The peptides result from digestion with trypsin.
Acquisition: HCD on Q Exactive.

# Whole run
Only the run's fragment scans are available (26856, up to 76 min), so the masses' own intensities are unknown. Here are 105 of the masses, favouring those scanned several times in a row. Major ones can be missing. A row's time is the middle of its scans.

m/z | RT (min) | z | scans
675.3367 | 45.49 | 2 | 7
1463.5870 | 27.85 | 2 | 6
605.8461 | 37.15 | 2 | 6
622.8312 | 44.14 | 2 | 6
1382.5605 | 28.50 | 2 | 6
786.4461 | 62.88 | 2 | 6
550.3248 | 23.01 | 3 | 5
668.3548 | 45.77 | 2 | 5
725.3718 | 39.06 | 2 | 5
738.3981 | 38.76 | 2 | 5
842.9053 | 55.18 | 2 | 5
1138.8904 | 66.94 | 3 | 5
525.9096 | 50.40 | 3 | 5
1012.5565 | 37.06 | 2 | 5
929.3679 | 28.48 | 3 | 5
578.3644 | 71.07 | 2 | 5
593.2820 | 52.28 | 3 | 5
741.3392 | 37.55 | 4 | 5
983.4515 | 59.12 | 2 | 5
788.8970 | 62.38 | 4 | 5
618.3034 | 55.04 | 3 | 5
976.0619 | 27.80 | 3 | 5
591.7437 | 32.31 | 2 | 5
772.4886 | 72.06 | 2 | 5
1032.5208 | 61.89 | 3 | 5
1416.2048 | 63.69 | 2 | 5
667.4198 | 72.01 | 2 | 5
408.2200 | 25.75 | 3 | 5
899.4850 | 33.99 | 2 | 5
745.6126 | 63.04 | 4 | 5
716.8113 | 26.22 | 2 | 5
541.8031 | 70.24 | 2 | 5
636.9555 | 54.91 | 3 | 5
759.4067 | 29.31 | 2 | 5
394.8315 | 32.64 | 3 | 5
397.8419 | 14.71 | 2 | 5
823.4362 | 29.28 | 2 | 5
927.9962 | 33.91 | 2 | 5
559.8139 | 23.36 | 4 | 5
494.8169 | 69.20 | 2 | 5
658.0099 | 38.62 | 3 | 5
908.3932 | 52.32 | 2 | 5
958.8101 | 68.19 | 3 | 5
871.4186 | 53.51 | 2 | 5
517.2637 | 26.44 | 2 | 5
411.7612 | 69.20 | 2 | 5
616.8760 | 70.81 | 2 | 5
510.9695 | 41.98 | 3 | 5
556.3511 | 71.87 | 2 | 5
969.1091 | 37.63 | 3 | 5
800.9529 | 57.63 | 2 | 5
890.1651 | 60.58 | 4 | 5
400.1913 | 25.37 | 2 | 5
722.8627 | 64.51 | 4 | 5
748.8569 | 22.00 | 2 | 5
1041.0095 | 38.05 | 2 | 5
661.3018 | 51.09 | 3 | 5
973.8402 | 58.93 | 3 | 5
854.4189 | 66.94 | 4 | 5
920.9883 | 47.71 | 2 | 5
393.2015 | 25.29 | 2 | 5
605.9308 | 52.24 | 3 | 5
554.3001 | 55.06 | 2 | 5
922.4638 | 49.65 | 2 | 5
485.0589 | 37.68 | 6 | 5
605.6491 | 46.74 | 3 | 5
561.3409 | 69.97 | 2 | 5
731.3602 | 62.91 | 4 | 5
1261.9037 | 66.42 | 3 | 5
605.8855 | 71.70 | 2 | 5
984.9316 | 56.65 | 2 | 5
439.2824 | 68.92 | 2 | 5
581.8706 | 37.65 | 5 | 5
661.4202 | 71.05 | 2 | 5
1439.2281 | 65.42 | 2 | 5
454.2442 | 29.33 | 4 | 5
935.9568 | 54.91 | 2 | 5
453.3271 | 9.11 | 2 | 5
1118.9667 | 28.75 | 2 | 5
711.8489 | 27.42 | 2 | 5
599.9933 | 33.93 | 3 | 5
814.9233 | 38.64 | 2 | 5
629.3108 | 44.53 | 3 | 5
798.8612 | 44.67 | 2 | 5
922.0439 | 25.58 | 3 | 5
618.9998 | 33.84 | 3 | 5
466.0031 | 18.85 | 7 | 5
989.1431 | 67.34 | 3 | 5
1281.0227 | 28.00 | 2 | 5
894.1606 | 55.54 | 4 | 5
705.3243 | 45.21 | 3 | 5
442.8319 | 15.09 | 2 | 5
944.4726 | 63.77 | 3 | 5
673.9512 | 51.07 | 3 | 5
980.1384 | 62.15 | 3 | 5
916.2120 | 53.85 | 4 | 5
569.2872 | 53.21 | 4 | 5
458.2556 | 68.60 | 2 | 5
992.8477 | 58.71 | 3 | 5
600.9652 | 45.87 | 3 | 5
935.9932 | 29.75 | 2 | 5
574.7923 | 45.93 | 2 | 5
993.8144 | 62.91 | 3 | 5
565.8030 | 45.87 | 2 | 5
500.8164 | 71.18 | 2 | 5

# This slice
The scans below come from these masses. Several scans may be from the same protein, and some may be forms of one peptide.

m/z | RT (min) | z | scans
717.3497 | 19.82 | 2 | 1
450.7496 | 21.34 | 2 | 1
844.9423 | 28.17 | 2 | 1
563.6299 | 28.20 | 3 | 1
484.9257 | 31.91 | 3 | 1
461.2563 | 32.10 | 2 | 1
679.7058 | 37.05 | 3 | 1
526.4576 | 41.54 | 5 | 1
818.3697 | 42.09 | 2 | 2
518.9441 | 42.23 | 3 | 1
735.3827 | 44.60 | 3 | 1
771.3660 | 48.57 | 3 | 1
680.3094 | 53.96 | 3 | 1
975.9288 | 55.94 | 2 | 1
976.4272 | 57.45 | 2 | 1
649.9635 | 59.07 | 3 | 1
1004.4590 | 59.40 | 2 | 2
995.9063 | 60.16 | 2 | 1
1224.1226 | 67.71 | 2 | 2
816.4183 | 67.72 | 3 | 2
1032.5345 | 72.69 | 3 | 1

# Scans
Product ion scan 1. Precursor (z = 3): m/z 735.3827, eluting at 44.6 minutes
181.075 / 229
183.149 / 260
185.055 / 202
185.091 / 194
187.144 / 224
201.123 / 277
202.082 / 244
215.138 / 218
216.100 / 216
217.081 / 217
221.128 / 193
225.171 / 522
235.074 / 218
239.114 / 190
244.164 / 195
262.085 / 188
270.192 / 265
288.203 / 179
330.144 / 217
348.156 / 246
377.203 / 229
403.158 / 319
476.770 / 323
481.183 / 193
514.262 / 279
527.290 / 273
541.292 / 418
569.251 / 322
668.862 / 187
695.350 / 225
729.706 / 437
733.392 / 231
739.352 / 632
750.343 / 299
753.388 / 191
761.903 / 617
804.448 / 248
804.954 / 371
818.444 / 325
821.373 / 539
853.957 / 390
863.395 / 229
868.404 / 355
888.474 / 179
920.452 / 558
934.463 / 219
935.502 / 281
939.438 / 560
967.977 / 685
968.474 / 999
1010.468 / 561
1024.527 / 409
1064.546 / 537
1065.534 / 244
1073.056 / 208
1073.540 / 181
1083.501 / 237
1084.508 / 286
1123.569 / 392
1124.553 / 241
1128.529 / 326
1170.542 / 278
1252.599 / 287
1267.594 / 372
Peak assignments: {"569.251": "y4", "739.352": "y6 +GI", "868.404": "y7 +E", "939.438": "y8 +A", "1010.468": "y9 +A", "1123.569": "y10 +I", "1252.599": "y11 +E", "967.977": "y18 2+", "1024.527": "y19 2+ +L", "270.192": "b2 +RL", "476.770": "b9 2+", "541.292": "b10 2+ +E", "668.862": "b13 2+ +IAA", "733.392": "b14 2+ +E", "761.903": "b15 2+ +G", "818.444": "b16 2+ +I", "853.957": "b17 2+ +A", "481.183": "y3-NH3", "935.502": "b9-NH3", "1064.546": "b10-NH3", "753.388": "b15-NH3 2+", "729.706": "precursor-NH3 3+", "202.082": "internal GGS", "514.262": "internal RDEI", "968.474": "y18 2+ isotope"}
Call: RLPLGGSRDEIAAEGIAC(cam)YR
Assignment confidence: very strong, 99%

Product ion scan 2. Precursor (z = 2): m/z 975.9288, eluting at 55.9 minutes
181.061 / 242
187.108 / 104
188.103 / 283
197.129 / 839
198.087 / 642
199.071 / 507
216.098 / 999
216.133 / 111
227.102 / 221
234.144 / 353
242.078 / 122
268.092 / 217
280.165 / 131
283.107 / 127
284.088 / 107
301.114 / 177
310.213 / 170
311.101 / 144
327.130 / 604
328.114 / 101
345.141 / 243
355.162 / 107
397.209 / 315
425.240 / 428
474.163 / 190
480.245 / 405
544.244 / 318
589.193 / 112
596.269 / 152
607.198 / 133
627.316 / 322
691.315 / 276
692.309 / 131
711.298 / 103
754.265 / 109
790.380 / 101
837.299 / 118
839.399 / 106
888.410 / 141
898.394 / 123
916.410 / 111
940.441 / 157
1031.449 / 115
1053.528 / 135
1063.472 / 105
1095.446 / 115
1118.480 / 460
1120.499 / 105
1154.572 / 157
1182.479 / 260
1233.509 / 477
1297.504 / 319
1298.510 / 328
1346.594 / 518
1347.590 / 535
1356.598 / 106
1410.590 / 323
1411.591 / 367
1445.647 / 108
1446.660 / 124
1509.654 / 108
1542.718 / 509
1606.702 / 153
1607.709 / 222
Peak assignments: {"234.144": "y2 +SK", "397.209": "y3 +Y", "544.244": "y4 +M(ox)", "691.315": "y5 +F", "1095.446": "y9", "1182.479": "y10 +S", "1297.504": "y11 +D", "1410.590": "y12 +L", "1509.654": "y13 +V", "1606.702": "y14 +P", "216.098": "b2 +NT", "345.141": "b3 +E", "216.133": "y2-H2O", "480.245": "y4-CH4SO", "627.316": "y5-CH4SO", "790.380": "y6-CH4SO", "1031.449": "y9-CH4SO", "1118.480": "y10-CH4SO", "1233.509": "y11-CH4SO", "1346.594": "y12-CH4SO", "1542.718": "y14-CH4SO", "198.087": "b2-H2O", "199.071": "b2-NH3", "327.130": "b3-H2O", "328.114": "b3-NH3", "188.103": "a2", "242.078": "internal SD(-h2o)G", "310.213": "internal PVL", "425.240": "internal PVLD", "1298.510": "y11 isotope", "1347.590": "y12-CH4SO isotope", "1411.591": "y12 isotope", "1607.709": "y14 isotope"}
Call: NTEPVLDSD(-h2o)GSYFM(ox)YSK
Assignment confidence: moderate, 65%
Alternative assignments: NTEPVLDSDGS(-h2o)YFM(ox)YSK - very weak, 20%
The doubt is over which residue is modified.

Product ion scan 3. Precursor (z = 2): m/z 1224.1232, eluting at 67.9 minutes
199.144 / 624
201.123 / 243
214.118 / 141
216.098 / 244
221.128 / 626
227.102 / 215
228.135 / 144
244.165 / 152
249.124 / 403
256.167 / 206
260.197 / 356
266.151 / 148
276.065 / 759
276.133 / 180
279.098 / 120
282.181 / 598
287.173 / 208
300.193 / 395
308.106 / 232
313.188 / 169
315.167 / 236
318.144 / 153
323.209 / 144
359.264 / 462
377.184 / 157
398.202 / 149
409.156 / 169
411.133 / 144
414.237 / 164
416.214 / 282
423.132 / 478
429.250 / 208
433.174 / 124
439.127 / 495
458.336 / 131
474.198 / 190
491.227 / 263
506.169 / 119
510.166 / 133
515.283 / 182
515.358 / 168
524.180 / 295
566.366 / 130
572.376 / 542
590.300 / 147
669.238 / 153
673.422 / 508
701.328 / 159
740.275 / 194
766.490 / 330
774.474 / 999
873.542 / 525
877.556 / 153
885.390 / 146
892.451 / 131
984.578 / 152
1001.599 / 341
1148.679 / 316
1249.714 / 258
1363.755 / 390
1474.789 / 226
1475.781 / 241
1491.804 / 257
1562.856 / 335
Peak assignments: {"260.197": "y2 +LK", "359.264": "y3 +V", "458.336": "y4 +V", "515.358": "y5 +G", "572.376": "y6 +G", "673.422": "y7 +T", "774.474": "y8 +T", "873.542": "y9 +V", "1001.599": "y10 +Q", "1148.679": "y11 +F", "1249.714": "y12 +T", "1363.755": "y13 +N", "1491.804": "y14 +Q", "1562.856": "y15 +A", "199.144": "b2 +VV", "300.193": "b3 +T", "885.390": "b7", "984.578": "y10-NH3", "1474.789": "y14-NH3", "282.181": "b3-H2O", "429.250": "b4-H2O", "201.123": "internal VT", "214.118": "internal GGV", "216.098": "internal NT", "221.128": "internal TF-CO", "228.135": "internal QV", "249.124": "internal TF", "256.167": "internal GVV", "276.065": "internal C(cam)D", "276.133": "internal FQ", "279.098": "internal DY", "308.106": "internal FC(cam)", "313.188": "internal GGVV", "315.167": "internal TGGV", "377.184": "internal TFQ", "409.156": "internal TFC(cam)", "423.132": "internal FC(cam)D", "439.127": "internal C(cam)DY", "491.227": "internal QNTF", "510.166": "internal C(cam)DYA", "524.180": "internal TFC(cam)D", "1475.781": "y14-NH3 isotope"}
Call: VVTFC(cam)DYAQNTFQVTTGGVVLK
Assignment confidence: very strong, 99%

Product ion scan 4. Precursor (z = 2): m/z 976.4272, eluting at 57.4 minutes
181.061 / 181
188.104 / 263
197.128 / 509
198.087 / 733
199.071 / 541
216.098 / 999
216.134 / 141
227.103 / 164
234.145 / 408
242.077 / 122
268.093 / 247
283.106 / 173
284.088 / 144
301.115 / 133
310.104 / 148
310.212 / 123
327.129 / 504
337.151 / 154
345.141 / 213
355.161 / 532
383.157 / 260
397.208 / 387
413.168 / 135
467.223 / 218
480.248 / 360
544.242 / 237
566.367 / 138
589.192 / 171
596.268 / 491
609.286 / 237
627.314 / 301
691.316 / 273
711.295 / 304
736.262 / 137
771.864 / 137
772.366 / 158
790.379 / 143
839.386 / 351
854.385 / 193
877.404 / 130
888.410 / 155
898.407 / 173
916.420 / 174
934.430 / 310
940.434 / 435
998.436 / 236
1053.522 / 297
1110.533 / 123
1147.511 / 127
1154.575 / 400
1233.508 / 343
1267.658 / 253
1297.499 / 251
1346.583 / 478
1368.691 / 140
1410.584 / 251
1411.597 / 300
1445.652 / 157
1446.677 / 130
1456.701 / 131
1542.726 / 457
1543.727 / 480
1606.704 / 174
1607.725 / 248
Peak assignments: none
Call: unidentified

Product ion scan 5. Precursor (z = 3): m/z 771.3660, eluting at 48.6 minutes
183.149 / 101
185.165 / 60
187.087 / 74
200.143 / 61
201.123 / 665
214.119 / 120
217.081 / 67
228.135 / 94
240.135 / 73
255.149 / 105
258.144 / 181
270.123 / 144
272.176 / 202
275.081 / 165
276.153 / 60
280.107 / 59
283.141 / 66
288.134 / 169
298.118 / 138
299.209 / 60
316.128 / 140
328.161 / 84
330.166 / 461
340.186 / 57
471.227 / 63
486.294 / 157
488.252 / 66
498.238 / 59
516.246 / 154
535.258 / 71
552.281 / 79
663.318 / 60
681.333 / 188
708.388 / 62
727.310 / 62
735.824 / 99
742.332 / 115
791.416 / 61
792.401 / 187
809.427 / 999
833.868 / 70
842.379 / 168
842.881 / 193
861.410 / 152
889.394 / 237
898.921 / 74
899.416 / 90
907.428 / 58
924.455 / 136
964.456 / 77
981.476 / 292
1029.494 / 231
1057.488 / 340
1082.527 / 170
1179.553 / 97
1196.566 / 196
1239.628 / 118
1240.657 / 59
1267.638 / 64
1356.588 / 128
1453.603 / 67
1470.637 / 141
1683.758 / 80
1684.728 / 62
Peak assignments: {"552.281": "y4", "1683.758": "y15", "842.379": "y15 2+", "898.921": "y16 2+ +I", "201.123": "b2 +SL", "330.166": "b3 +E", "516.246": "b4 +W", "258.144": "y2-NH3", "535.258": "y4-NH3", "833.868": "y15-NH3 2+", "498.238": "b4-H2O", "488.252": "a4", "228.135": "internal IGG", "842.881": "y15 2+ isotope", "899.416": "y16 2+ isotope"}
Call: SLEWIGGINPNNDITNYNQK with a sodium ion in place of a proton (+21.982 Da); the site is not settled
Assignment confidence: weak, 40%

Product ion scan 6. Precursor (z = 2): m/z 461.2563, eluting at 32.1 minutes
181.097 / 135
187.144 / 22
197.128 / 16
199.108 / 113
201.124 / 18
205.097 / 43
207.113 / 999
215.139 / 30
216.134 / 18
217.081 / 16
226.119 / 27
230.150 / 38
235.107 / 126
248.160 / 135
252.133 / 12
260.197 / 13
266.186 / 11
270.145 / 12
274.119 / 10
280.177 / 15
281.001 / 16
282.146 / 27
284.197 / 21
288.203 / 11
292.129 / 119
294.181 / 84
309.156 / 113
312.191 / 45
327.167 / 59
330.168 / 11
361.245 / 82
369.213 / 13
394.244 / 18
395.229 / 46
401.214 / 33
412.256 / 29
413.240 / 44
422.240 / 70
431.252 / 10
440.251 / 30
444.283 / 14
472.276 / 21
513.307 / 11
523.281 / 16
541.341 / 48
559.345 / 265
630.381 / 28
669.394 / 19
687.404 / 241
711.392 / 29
Peak assignments: {"248.160": "y2 +TK", "361.245": "y3 +I", "559.345": "y5 +PT", "280.177": "y5 2+", "630.381": "y6 +A", "687.404": "y7 +G", "235.107": "b2 +SF", "292.129": "b3 +G", "230.150": "y2-H2O", "444.283": "y4-H2O", "669.394": "y7-H2O", "274.119": "b3-H2O", "207.113": "a2", "181.097": "internal PT-H2O", "187.144": "internal TI-CO", "197.128": "internal TI-H2O", "199.108": "internal PT", "205.097": "internal FG", "215.139": "internal TI", "226.119": "internal GAP", "252.133": "internal APT-H2O", "270.145": "internal APT", "294.181": "internal PTI-H2O", "312.191": "internal PTI", "327.167": "internal GAPT", "413.240": "internal PTIT"}
Call: SFGAPTITK
Assignment confidence: very strong, 99%

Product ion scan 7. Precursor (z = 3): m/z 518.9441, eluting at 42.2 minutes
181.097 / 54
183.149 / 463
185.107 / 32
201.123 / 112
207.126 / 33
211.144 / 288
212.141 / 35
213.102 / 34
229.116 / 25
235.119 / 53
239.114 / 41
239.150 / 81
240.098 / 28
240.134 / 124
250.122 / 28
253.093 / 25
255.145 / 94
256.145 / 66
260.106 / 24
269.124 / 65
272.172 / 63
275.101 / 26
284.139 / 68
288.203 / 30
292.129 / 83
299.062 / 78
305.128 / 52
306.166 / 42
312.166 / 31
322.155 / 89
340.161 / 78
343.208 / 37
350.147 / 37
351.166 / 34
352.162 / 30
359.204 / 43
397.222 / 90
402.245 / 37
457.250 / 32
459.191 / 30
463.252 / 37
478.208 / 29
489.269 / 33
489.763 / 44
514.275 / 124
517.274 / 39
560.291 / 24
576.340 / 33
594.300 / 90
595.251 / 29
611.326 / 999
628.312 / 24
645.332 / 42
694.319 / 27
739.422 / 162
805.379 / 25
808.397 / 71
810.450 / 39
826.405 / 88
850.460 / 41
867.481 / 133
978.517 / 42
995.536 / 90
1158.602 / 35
Peak assignments: {"272.172": "y2 +PR", "343.208": "y3 +A", "457.250": "y4 +N", "514.275": "y5 +G", "611.326": "y6 +P", "306.166": "y6 2+", "739.422": "y7 +K", "867.481": "y8 +Q", "995.536": "y9 +Q", "1158.602": "y10 +Y", "211.144": "b2 +(+26)-LA", "397.222": "b3 +W", "560.291": "b4 +Y", "255.145": "y2-NH3", "594.300": "y6-NH3", "850.460": "y8-NH3", "978.517": "y9-NH3", "489.763": "y9-NH3 2+", "183.149": "a2", "269.124": "internal PGN", "292.129": "internal YQ", "340.161": "internal PGNA", "478.208": "internal WYQ"}
Call: (+26)-LAWYQQKPGNAPR
Assignment confidence: strong, 85%

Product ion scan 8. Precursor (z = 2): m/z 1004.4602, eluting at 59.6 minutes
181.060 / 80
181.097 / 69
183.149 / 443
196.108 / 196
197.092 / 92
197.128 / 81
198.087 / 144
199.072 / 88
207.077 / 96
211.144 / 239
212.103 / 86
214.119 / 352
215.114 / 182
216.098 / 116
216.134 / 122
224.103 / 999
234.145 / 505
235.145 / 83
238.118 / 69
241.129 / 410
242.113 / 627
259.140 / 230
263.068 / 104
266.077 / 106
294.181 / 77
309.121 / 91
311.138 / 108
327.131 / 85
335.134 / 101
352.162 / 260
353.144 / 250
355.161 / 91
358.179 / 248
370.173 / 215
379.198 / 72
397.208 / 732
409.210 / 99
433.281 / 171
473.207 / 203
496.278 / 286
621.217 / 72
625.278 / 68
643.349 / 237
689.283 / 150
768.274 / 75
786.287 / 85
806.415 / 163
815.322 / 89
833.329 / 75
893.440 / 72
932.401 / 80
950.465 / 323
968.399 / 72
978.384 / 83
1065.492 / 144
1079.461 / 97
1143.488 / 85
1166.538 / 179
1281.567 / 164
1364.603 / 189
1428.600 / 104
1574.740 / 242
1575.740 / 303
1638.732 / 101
Peak assignments: {"234.145": "y2 +SK", "397.208": "y3 +Y", "496.278": "y4 +V", "643.349": "y5 +F", "806.415": "y6 +Y", "893.440": "y7 +S", "950.465": "y8 +G", "1065.492": "y9 +D", "1166.538": "y10 +T", "1281.567": "y11 +D", "1428.600": "y12 +M(ox)", "1638.732": "y14 +PI", "242.113": "b2 +(+26)-NT", "370.173": "b3 +Q", "216.134": "y2-H2O", "379.198": "y3-H2O", "1364.603": "y12-CH4SO", "1574.740": "y14-CH4SO", "224.103": "b2-H2O", "352.162": "b3-H2O", "353.144": "b3-NH3", "214.119": "a2", "183.149": "internal PI-CO", "211.144": "internal PI", "263.068": "internal M(ox)D", "311.138": "internal YF", "358.179": "internal PIM(ox)", "473.207": "internal PIM(ox)D", "689.283": "internal PIM(ox)DTD", "1575.740": "y14-CH4SO isotope"}
Call: (+26)-NTQPIM(ox)DTDGSYFVYSK
Assignment confidence: strong, 85%

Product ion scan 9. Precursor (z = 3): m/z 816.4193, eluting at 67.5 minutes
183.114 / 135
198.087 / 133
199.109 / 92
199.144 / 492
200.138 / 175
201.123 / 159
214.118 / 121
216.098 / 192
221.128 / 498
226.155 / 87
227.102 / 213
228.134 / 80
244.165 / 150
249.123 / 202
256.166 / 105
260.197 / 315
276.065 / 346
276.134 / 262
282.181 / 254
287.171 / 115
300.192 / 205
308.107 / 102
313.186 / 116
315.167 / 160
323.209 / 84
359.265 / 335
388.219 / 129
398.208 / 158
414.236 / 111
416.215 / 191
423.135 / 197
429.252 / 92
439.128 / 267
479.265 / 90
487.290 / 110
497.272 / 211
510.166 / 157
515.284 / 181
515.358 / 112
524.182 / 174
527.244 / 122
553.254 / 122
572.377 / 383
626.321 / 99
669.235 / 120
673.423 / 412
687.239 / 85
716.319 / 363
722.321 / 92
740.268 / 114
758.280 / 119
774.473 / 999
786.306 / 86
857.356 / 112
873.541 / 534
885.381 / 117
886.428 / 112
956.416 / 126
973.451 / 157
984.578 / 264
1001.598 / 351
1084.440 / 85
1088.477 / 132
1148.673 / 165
The same neutral mass as scan 3, at another charge and at about the same time. Shared peaks include scan 3's y3, y5, y6, y7, y8, y9, y10 and y11.
Peak assignments: {"260.197": "y2 +LK", "359.265": "y3 +V", "515.358": "y5 +GV", "572.377": "y6 +G", "673.423": "y7 +T", "774.473": "y8 +T", "873.541": "y9 +V", "1001.598": "y10 +Q", "1148.673": "y11 +F", "199.144": "b2 +VV", "300.192": "b3 +T", "722.321": "b6 +FC(cam)D", "885.381": "b7 +Y", "956.416": "b8 +A", "984.578": "y10-NH3", "282.181": "b3-H2O", "429.252": "b4-H2O", "183.114": "internal VT-H2O", "198.087": "internal NT-H2O", "200.138": "internal QV-CO", "201.123": "internal VT", "214.118": "internal GGV", "216.098": "internal NT", "221.128": "internal TF-CO", "228.134": "internal QV", "249.123": "internal TF", "256.166": "internal GVV", "276.065": "internal C(cam)D", "276.134": "internal FQ", "308.107": "internal FC(cam)", "313.186": "internal GGVV", "315.167": "internal TGGV", "423.135": "internal FC(cam)D", "439.128": "internal C(cam)DY", "510.166": "internal C(cam)DYA", "524.182": "internal TFC(cam)D"}
Call: VVTFC(cam)DYAQNTFQVTTGGVVLK
Assignment confidence: very strong, 99%

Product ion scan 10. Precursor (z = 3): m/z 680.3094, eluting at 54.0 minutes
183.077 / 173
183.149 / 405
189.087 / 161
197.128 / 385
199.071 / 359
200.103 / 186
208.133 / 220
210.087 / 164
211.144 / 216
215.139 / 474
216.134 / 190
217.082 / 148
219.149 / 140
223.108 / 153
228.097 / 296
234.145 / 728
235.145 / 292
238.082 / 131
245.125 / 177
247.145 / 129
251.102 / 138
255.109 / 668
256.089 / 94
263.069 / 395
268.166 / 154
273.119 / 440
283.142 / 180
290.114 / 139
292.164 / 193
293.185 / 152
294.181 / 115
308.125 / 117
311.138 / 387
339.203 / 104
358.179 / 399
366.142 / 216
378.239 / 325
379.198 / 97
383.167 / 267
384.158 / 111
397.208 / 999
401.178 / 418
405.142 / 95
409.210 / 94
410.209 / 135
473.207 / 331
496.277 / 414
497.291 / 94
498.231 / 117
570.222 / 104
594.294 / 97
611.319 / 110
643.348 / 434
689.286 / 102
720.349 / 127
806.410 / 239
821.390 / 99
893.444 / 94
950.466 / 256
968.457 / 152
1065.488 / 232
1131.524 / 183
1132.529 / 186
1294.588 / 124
Relative to scan 8, the neutral mass is about 31.00 Da heavier. Recurring here: that scan's y2, y3, y4, y5, y6, y7, y8 and y9. Shifted by that mass: scan 8's b2 to 273.119, b3 to 401.178.
Peak assignments: {"234.145": "y2 +SK", "397.208": "y3 +Y", "496.277": "y4 +V", "643.348": "y5 +F", "806.410": "y6 +Y", "893.444": "y7 +S", "950.466": "y8 +G", "1065.488": "y9 +D", "273.119": "b2 +(cam)-NT", "401.178": "b3 +Q", "498.231": "b4 +P", "611.319": "b5 +I", "216.134": "y2-H2O", "379.198": "y3-H2O", "255.109": "b2-H2O", "256.089": "b2-NH3", "383.167": "b3-H2O", "594.294": "b5-NH3", "245.125": "a2", "183.149": "internal PI-CO", "189.087": "internal DT-CO", "199.071": "internal DT-H2O", "211.144": "internal PI", "217.082": "internal DT", "219.149": "internal FV-CO", "223.108": "internal SY-CO", "247.145": "internal FV", "251.102": "internal SY", "263.069": "internal M(ox)D", "283.142": "internal YF-CO", "290.114": "internal GSY-H2O", "308.125": "internal GSY", "311.138": "internal YF", "339.203": "internal QPI", "358.179": "internal PIM(ox)", "410.209": "internal YFV", "473.207": "internal PIM(ox)D", "689.286": "internal PIM(ox)DTD"}
Call: (cam)-NTQPIM(ox)DTDGSYFVYSK
Assignment confidence: moderate, 75%

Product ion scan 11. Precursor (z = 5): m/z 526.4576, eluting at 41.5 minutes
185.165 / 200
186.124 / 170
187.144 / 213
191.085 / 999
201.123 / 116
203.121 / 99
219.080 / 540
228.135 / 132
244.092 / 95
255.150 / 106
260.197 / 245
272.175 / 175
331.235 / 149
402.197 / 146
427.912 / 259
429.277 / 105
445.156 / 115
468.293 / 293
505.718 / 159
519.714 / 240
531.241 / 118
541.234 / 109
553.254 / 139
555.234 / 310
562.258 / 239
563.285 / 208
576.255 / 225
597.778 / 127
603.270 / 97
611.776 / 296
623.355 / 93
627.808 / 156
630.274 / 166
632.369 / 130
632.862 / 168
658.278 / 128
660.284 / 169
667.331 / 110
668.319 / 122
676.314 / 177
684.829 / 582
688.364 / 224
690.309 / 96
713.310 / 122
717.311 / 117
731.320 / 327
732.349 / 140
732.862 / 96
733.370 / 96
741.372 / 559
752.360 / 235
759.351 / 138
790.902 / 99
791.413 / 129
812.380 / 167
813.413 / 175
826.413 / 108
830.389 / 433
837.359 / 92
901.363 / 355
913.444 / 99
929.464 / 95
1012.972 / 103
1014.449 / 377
Peak assignments: {"260.197": "y2 +LK", "331.235": "y3 +A", "468.293": "y4 +H", "563.285": "y10 2+", "627.808": "y11 2+ +E", "684.829": "y12 2+ +N", "741.372": "y13 2+ +L", "790.902": "y14 2+ +V", "826.413": "y15 2+ +A", "1012.972": "y18 2+ +DEE", "219.080": "b2 +SM", "752.360": "b14 2+", "676.314": "y12-NH3 2+", "732.862": "y13-NH3 2+", "191.085": "a2", "402.197": "internal TGKD", "445.156": "internal DEEA", "733.370": "y13-NH3 2+ isotope"}
Call: SMVTGKDEEAVLNEAERGEDHALK
Assignment confidence: strong, 90%

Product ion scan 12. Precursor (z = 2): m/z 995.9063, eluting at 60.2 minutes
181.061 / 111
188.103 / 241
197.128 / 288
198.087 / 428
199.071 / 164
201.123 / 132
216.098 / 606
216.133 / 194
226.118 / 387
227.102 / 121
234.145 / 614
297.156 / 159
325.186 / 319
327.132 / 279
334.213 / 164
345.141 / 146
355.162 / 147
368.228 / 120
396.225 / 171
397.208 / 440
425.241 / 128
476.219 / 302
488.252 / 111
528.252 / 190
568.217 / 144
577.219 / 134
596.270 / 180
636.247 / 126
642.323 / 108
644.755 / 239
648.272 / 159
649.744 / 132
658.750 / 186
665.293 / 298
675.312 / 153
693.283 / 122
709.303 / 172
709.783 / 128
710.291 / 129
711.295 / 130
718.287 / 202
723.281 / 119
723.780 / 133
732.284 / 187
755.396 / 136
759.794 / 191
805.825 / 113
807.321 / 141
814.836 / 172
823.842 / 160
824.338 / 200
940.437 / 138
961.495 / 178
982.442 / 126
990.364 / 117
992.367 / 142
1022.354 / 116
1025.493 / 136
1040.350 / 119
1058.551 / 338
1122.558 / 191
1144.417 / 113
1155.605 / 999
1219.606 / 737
Peak assignments: {"234.145": "y2 +SK", "397.208": "y3 +Y", "528.252": "y4 +M", "675.312": "y5 +F", "982.442": "y8 +GSY", "568.217": "y9 2+ +D(ca)", "823.842": "y14 2+", "216.098": "b2 +NT", "345.141": "b3 +E", "216.133": "y2-H2O", "814.836": "y14-H2O 2+", "198.087": "b2-H2O", "199.071": "b2-NH3", "327.132": "b3-H2O", "992.367": "b9-NH3", "188.103": "a2", "425.241": "internal PVLD", "824.338": "y14 2+ isotope"}
Call: NTEPVLDSDGSYFMYSK plus a calcium ion in place of two protons (+37.947 Da), site not determined
Assignment confidence: strong, 90%

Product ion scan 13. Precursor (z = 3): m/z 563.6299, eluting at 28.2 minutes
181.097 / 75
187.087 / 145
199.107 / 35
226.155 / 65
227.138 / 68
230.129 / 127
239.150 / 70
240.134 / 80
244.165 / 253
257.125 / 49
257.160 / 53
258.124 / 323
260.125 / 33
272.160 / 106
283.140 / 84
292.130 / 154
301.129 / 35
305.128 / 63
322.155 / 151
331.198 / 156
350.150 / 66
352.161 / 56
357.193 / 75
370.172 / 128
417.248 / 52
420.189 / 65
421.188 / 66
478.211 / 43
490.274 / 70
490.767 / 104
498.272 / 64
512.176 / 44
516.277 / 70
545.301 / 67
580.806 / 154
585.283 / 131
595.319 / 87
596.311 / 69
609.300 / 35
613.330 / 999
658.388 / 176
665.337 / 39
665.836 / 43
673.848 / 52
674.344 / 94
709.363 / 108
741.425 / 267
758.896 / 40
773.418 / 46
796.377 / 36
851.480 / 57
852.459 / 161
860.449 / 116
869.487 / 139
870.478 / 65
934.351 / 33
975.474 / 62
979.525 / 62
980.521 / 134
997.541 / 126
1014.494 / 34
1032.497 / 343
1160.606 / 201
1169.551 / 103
Peak assignments: {"244.165": "y2 +PK", "331.198": "y3 +S", "230.129": "y4 2+ +Q", "516.277": "y5 +G", "613.330": "y6 +P", "741.425": "y7 +K", "869.487": "y8 +Q", "997.541": "y9 +Q", "1160.606": "y10 +Y", "580.806": "y10 2+", "673.848": "y11 2+ +W", "709.363": "y12 2+ +A", "758.896": "y13 2+ +V", "272.160": "b3 +TAV", "226.155": "y2-H2O", "227.138": "y2-NH3", "498.272": "y5-H2O", "595.319": "y6-H2O", "851.480": "y8-H2O", "852.459": "y8-NH3", "979.525": "y9-H2O", "980.521": "y9-NH3", "490.274": "y9-H2O 2+", "665.337": "y11-NH3 2+", "257.125": "internal QQ", "257.160": "internal QK", "258.124": "internal AW", "283.140": "internal PGQ", "292.130": "internal YQ", "322.155": "internal WY-CO", "350.150": "internal WY", "357.193": "internal VAW", "370.172": "internal PGQS", "420.189": "internal YQQ", "421.188": "internal AWY", "478.211": "internal WYQ", "665.836": "y11-NH3 2+ isotope"}
Call: TAVAWYQQKPGQSPK
Assignment confidence: very strong, 99%

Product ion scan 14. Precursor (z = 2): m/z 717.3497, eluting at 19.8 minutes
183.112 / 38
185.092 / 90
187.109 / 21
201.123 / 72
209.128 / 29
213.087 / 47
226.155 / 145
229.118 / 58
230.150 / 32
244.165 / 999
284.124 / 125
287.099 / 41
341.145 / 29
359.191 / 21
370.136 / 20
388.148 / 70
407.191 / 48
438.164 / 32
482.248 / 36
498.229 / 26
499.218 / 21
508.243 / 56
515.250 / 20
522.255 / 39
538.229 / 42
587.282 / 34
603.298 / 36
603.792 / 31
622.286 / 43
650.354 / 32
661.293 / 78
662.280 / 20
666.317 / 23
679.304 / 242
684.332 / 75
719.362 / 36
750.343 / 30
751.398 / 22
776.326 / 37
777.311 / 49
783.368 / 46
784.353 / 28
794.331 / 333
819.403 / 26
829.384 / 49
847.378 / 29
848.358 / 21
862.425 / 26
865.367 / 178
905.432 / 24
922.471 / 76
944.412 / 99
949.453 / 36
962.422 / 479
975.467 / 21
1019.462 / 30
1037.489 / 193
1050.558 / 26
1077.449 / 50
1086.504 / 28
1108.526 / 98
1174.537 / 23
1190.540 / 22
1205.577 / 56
Peak assignments: {"244.165": "y2 +PK", "359.191": "y3 +D", "522.255": "y4 +Y", "650.354": "y5 +K", "751.398": "y6 +T", "922.471": "y8 +GN", "1037.489": "y9 +S(fo)", "1108.526": "y10 +A", "1205.577": "y11 +P", "603.298": "y11 2+", "229.118": "b2 +ID", "784.353": "b8", "1190.540": "b11 +KYD", "226.155": "y2-H2O", "905.432": "y8-NH3", "201.123": "a2", "284.124": "internal DPA", "287.099": "internal S(fo)GN", "341.145": "internal PAS(fo)G", "388.148": "internal S(fo)GNT", "407.191": "internal KYD", "508.243": "internal TKYD"}
Call: IDPAS(fo)GNTKYDPK
Assignment confidence: strong, 90%

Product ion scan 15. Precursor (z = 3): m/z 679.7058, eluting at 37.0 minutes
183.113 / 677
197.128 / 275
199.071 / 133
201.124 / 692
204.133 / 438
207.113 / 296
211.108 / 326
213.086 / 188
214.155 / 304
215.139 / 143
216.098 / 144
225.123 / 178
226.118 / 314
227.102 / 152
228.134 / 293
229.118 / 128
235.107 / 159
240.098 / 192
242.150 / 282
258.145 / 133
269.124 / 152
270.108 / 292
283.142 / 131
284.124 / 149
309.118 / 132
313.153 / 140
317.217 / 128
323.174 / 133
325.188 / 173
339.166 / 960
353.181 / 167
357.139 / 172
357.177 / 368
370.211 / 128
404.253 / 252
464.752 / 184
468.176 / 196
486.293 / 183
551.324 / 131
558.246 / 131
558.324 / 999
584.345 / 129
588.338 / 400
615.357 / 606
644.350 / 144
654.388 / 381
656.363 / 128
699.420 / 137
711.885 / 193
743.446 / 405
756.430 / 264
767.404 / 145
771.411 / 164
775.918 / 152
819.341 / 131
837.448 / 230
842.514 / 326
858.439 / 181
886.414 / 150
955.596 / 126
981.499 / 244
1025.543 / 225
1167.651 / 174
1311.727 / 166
Peak assignments: none
Call: unassigned

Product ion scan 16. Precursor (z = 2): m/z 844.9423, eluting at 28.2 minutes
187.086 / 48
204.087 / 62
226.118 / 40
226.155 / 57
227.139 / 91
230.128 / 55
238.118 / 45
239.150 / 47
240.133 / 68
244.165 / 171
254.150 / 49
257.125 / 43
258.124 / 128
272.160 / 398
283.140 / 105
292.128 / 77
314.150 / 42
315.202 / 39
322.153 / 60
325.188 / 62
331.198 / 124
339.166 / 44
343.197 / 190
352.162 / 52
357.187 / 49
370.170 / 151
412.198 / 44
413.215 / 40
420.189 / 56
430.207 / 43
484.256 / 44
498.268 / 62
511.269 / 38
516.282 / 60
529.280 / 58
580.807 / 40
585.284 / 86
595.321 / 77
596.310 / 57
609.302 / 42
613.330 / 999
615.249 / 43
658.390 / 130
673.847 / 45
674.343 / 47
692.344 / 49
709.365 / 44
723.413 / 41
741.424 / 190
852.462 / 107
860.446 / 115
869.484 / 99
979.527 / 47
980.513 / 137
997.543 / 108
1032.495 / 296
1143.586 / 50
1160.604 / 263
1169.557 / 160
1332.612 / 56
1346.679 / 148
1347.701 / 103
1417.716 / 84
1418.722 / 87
Same neutral mass as scan 13, in a different charge state and at about the same time. The peaks in common include scan 13's y6, y7, y8, y9, y10, y10 2+, y11 2+ and y12 2+.
Peak assignments: {"244.165": "y2 +PK", "331.198": "y3 +S", "516.282": "y5 +GQ", "613.330": "y6 +P", "741.424": "y7 +K", "869.484": "y8 +Q", "997.543": "y9 +Q", "1160.604": "y10 +Y", "580.807": "y10 2+", "1346.679": "y11 +W", "673.847": "y11 2+", "1417.716": "y12 +A", "709.365": "y12 2+", "272.160": "b3 +TAV", "343.197": "b4 +A", "529.280": "b5 +W", "692.344": "b6 +Y", "226.155": "y2-H2O", "227.139": "y2-NH3", "498.268": "y5-H2O", "595.321": "y6-H2O", "596.310": "y6-NH3", "723.413": "y7-H2O", "852.462": "y8-NH3", "979.527": "y9-H2O", "980.513": "y9-NH3", "1143.586": "y10-NH3", "254.150": "b3-H2O", "325.188": "b4-H2O", "511.269": "b5-H2O", "315.202": "a4", "230.128": "internal AW-CO", "257.125": "internal QQ", "258.124": "internal AW", "283.140": "internal PGQ", "292.128": "internal YQ", "370.170": "internal PGQS", "420.189": "internal YQQ", "674.343": "y11 2+ isotope", "1418.722": "y12 isotope"}
Call: TAVAWYQQKPGQSPK
Assignment confidence: very strong, 99%

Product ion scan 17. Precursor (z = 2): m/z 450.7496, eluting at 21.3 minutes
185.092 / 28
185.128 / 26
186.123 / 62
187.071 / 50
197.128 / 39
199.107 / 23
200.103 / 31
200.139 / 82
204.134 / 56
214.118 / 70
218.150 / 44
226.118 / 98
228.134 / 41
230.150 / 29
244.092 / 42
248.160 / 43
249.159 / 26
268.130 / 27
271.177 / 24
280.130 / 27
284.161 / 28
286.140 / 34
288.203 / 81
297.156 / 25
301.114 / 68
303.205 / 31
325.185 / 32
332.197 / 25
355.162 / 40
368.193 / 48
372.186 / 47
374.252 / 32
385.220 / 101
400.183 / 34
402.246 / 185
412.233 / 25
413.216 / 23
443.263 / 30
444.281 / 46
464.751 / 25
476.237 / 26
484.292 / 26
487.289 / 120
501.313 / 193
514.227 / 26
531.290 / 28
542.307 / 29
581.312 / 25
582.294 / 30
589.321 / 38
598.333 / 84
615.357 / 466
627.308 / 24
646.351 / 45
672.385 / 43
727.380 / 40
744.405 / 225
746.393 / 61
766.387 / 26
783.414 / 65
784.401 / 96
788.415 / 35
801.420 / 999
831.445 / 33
Peak assignments: {"288.203": "y2 +IR", "402.246": "y3 +N", "501.313": "y4 +V", "615.357": "y5 +N", "744.405": "y6 +E", "801.420": "y7 +G", "286.140": "b3 +VGE", "400.183": "b4 +N", "271.177": "y2-NH3", "385.220": "y3-NH3", "484.292": "y4-NH3", "598.333": "y5-NH3", "727.380": "y6-NH3", "783.414": "y7-H2O", "784.401": "y7-NH3", "268.130": "b3-H2O", "372.186": "a4", "186.123": "internal NV-CO", "187.071": "internal GE", "200.139": "internal NI-CO", "214.118": "internal NV", "228.134": "internal NI", "244.092": "internal EN", "301.114": "internal GEN"}
Call: VGENVNIR
Assignment confidence: very strong, 99%

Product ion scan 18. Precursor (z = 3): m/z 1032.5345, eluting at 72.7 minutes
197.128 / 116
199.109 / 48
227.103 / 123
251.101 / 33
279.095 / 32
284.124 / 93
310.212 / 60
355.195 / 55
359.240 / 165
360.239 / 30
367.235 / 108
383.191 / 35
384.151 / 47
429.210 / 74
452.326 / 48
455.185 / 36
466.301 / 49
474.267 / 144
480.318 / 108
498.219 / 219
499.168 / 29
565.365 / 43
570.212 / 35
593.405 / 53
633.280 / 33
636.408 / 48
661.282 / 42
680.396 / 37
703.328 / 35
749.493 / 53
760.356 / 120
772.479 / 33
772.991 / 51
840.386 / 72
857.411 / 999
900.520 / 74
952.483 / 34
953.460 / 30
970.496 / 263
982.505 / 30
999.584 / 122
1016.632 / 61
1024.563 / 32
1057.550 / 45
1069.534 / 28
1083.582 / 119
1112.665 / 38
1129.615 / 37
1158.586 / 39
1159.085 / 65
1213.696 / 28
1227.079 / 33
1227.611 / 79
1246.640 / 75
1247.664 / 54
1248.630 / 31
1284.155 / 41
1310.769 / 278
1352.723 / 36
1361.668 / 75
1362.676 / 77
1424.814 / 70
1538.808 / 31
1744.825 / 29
Peak assignments: {"359.240": "y3 +AIR", "474.267": "y4 +D", "760.356": "y7 +GND", "857.411": "y8 +P", "429.210": "y8 2+", "970.496": "y9 +I", "1083.582": "y10 +I", "1246.640": "y11 +Y", "1361.668": "y12 +D", "480.318": "b5", "593.405": "b6 +I", "749.493": "b8 +GV", "840.386": "y8-NH3", "952.483": "y9-H2O", "953.460": "y9-NH3", "452.326": "a5", "197.128": "internal PV", "199.109": "internal PE-CO", "227.103": "internal PE", "251.101": "internal DY-CO", "279.095": "internal DY", "284.124": "internal PEG", "310.212": "internal IPV", "367.235": "internal GIPV", "383.191": "internal PEGV", "384.151": "internal PGND", "466.301": "internal PVIGV", "498.219": "internal PEGVD", "570.212": "internal PGNDDA", "661.282": "internal PEGVDY", "1362.676": "y12 isotope"}
Call: LGIPVIGVVDTNSSPEGVDYIIPGNDDAIR
Assignment confidence: strong, 90%

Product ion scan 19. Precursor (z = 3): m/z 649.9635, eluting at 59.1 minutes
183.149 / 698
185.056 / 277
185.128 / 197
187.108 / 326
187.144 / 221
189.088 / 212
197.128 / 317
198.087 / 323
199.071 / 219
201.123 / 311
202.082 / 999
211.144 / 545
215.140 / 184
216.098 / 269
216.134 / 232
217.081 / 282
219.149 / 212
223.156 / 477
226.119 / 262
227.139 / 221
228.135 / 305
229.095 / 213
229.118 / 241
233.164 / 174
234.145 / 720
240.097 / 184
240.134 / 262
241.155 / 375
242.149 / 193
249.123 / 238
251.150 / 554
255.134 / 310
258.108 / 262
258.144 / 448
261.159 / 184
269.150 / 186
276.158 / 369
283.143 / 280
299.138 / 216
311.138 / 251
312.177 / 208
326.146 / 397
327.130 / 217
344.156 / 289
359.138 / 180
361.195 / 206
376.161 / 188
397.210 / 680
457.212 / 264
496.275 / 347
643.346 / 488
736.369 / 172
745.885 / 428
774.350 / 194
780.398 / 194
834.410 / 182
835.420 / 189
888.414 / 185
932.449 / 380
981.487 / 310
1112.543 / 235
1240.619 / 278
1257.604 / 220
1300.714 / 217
Peak assignments: {"234.145": "y2 +SK", "397.210": "y3 +Y", "496.275": "y4 +V", "643.346": "y5 +F", "932.449": "y8 +GS(-h2o)Y", "216.098": "b2 +NT", "344.156": "b3 +Q", "216.134": "y2-H2O", "198.087": "b2-H2O", "199.071": "b2-NH3", "326.146": "b3-H2O", "327.130": "b3-NH3", "457.212": "internal PIMD"}
Call: NTQPIMDTDGS(-h2o)YFVYSK
Assignment confidence: very weak, 30%

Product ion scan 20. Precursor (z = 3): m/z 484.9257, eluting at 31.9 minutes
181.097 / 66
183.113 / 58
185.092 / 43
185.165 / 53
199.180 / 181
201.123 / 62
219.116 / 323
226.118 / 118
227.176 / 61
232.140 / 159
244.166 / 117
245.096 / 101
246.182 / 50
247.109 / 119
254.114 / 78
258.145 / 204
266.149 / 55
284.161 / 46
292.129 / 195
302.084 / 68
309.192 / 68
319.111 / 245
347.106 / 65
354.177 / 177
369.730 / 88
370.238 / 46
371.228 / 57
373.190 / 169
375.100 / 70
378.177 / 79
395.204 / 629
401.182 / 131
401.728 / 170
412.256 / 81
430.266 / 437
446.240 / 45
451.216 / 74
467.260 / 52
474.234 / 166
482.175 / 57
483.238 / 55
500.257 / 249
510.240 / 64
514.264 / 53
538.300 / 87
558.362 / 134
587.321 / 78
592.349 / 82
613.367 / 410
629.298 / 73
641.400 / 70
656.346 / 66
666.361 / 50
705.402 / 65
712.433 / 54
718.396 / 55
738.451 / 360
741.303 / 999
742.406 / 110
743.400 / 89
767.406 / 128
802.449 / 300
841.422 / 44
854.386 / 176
Peak assignments: {"246.182": "y2 +VK", "430.266": "y4 +PS", "558.362": "y5 +K", "705.402": "y6 +M(ox)", "802.449": "y7 +P", "401.728": "y7 2+", "247.109": "b2 +M(ox)V", "412.256": "y4-H2O", "641.400": "y6-CH4SO", "738.451": "y7-CH4SO", "369.730": "y7-CH4SO 2+", "183.113": "b2-CH4SO", "474.234": "b5-CH4SO", "587.321": "b6-CH4SO", "219.116": "a2"}
Call: M(ox)VSGFIPM(ox)KPSVK
Assignment confidence: very strong, 99%

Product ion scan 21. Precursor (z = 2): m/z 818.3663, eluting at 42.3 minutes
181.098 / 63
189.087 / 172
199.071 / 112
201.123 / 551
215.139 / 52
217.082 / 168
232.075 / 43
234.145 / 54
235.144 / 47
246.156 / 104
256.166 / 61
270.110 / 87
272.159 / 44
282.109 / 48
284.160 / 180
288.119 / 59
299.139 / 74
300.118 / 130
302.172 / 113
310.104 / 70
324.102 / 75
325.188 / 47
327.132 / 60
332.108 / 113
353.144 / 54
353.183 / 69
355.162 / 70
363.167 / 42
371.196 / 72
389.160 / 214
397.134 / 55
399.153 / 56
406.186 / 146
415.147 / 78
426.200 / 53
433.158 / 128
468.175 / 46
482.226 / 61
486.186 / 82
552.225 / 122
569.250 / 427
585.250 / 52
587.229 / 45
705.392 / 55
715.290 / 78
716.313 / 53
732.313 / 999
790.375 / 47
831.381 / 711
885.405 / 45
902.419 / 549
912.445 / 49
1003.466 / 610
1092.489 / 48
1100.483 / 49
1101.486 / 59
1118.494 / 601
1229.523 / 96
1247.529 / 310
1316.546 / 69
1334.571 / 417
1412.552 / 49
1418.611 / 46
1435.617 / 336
Peak assignments: {"246.156": "y2 +AR", "406.186": "y3 +C(cam)", "569.250": "y4 +Y", "732.313": "y5 +Y", "831.381": "y6 +V", "902.419": "y7 +A", "1003.466": "y8 +T", "1118.494": "y9 +D", "1247.529": "y10 +E", "1334.571": "y11 +S", "1435.617": "y12 +T", "201.123": "b2 +SL", "302.172": "b3 +T", "389.160": "y3-NH3", "552.225": "y4-NH3", "715.290": "y5-NH3", "1100.483": "y9-H2O", "1229.523": "y10-H2O", "1316.546": "y11-H2O", "284.160": "b3-H2O", "371.196": "b4-H2O", "716.313": "b7-H2O", "189.087": "internal TS", "199.071": "internal SE-H2O", "215.139": "internal LT", "217.082": "internal SE", "232.075": "internal C(cam)A", "270.110": "internal DTA-H2O", "272.159": "internal TAV", "288.119": "internal DTA", "299.139": "internal YY-CO", "324.102": "internal YC(cam)", "327.132": "internal YY", "332.108": "internal SED", "426.200": "internal VYY", "433.158": "internal TSED", "1101.486": "y9-H2O isotope"}
Call: SLTSEDTAVYYC(cam)AR
Assignment confidence: strong, 90%

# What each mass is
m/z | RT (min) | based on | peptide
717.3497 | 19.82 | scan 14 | IDPAS(fo)GNTKYDPK
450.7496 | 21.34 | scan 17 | VGENVNIR
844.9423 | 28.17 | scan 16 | TAVAWYQQKPGQSPK
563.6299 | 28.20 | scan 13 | TAVAWYQQKPGQSPK
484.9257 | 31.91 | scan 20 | M(ox)VSGFIPM(ox)KPSVK
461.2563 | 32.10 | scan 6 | SFGAPTITK
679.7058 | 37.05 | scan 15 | no label
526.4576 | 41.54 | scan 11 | SMVTGKDEEAVLNEAERGEDHALK
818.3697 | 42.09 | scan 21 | SLTSEDTAVYYC(cam)AR
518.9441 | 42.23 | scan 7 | (+26)-LAWYQQKPGNAPR
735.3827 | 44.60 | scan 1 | RLPLGGSRDEIAAEGIAC(cam)YR
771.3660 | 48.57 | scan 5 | SLEWIGGINPNNDITNYNQK and a sodium ion in place of a proton (+21.982 Da), position not fixed by the fragments (only a guess)
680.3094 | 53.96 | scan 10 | (cam)-NTQPIM(ox)DTDGSYFVYSK (uncertain)
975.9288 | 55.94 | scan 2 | NTEPVLDSD(-h2o)GSYFM(ox)YSK (site uncertain)
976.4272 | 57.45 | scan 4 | no label
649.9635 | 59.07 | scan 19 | NTQPIMDTDGS(-h2o)YFVYSK (only a guess)
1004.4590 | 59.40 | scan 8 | (+26)-NTQPIM(ox)DTDGSYFVYSK
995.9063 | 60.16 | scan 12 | NTEPVLDSDGSYFMYSK + a calcium ion in place of two protons (+37.947 Da) (site open)
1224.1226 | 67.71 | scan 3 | VVTFC(cam)DYAQNTFQVTTGGVVLK
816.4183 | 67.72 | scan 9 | VVTFC(cam)DYAQNTFQVTTGGVVLK
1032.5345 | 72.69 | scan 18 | LGIPVIGVVDTNSSPEGVDYIIPGNDDAIR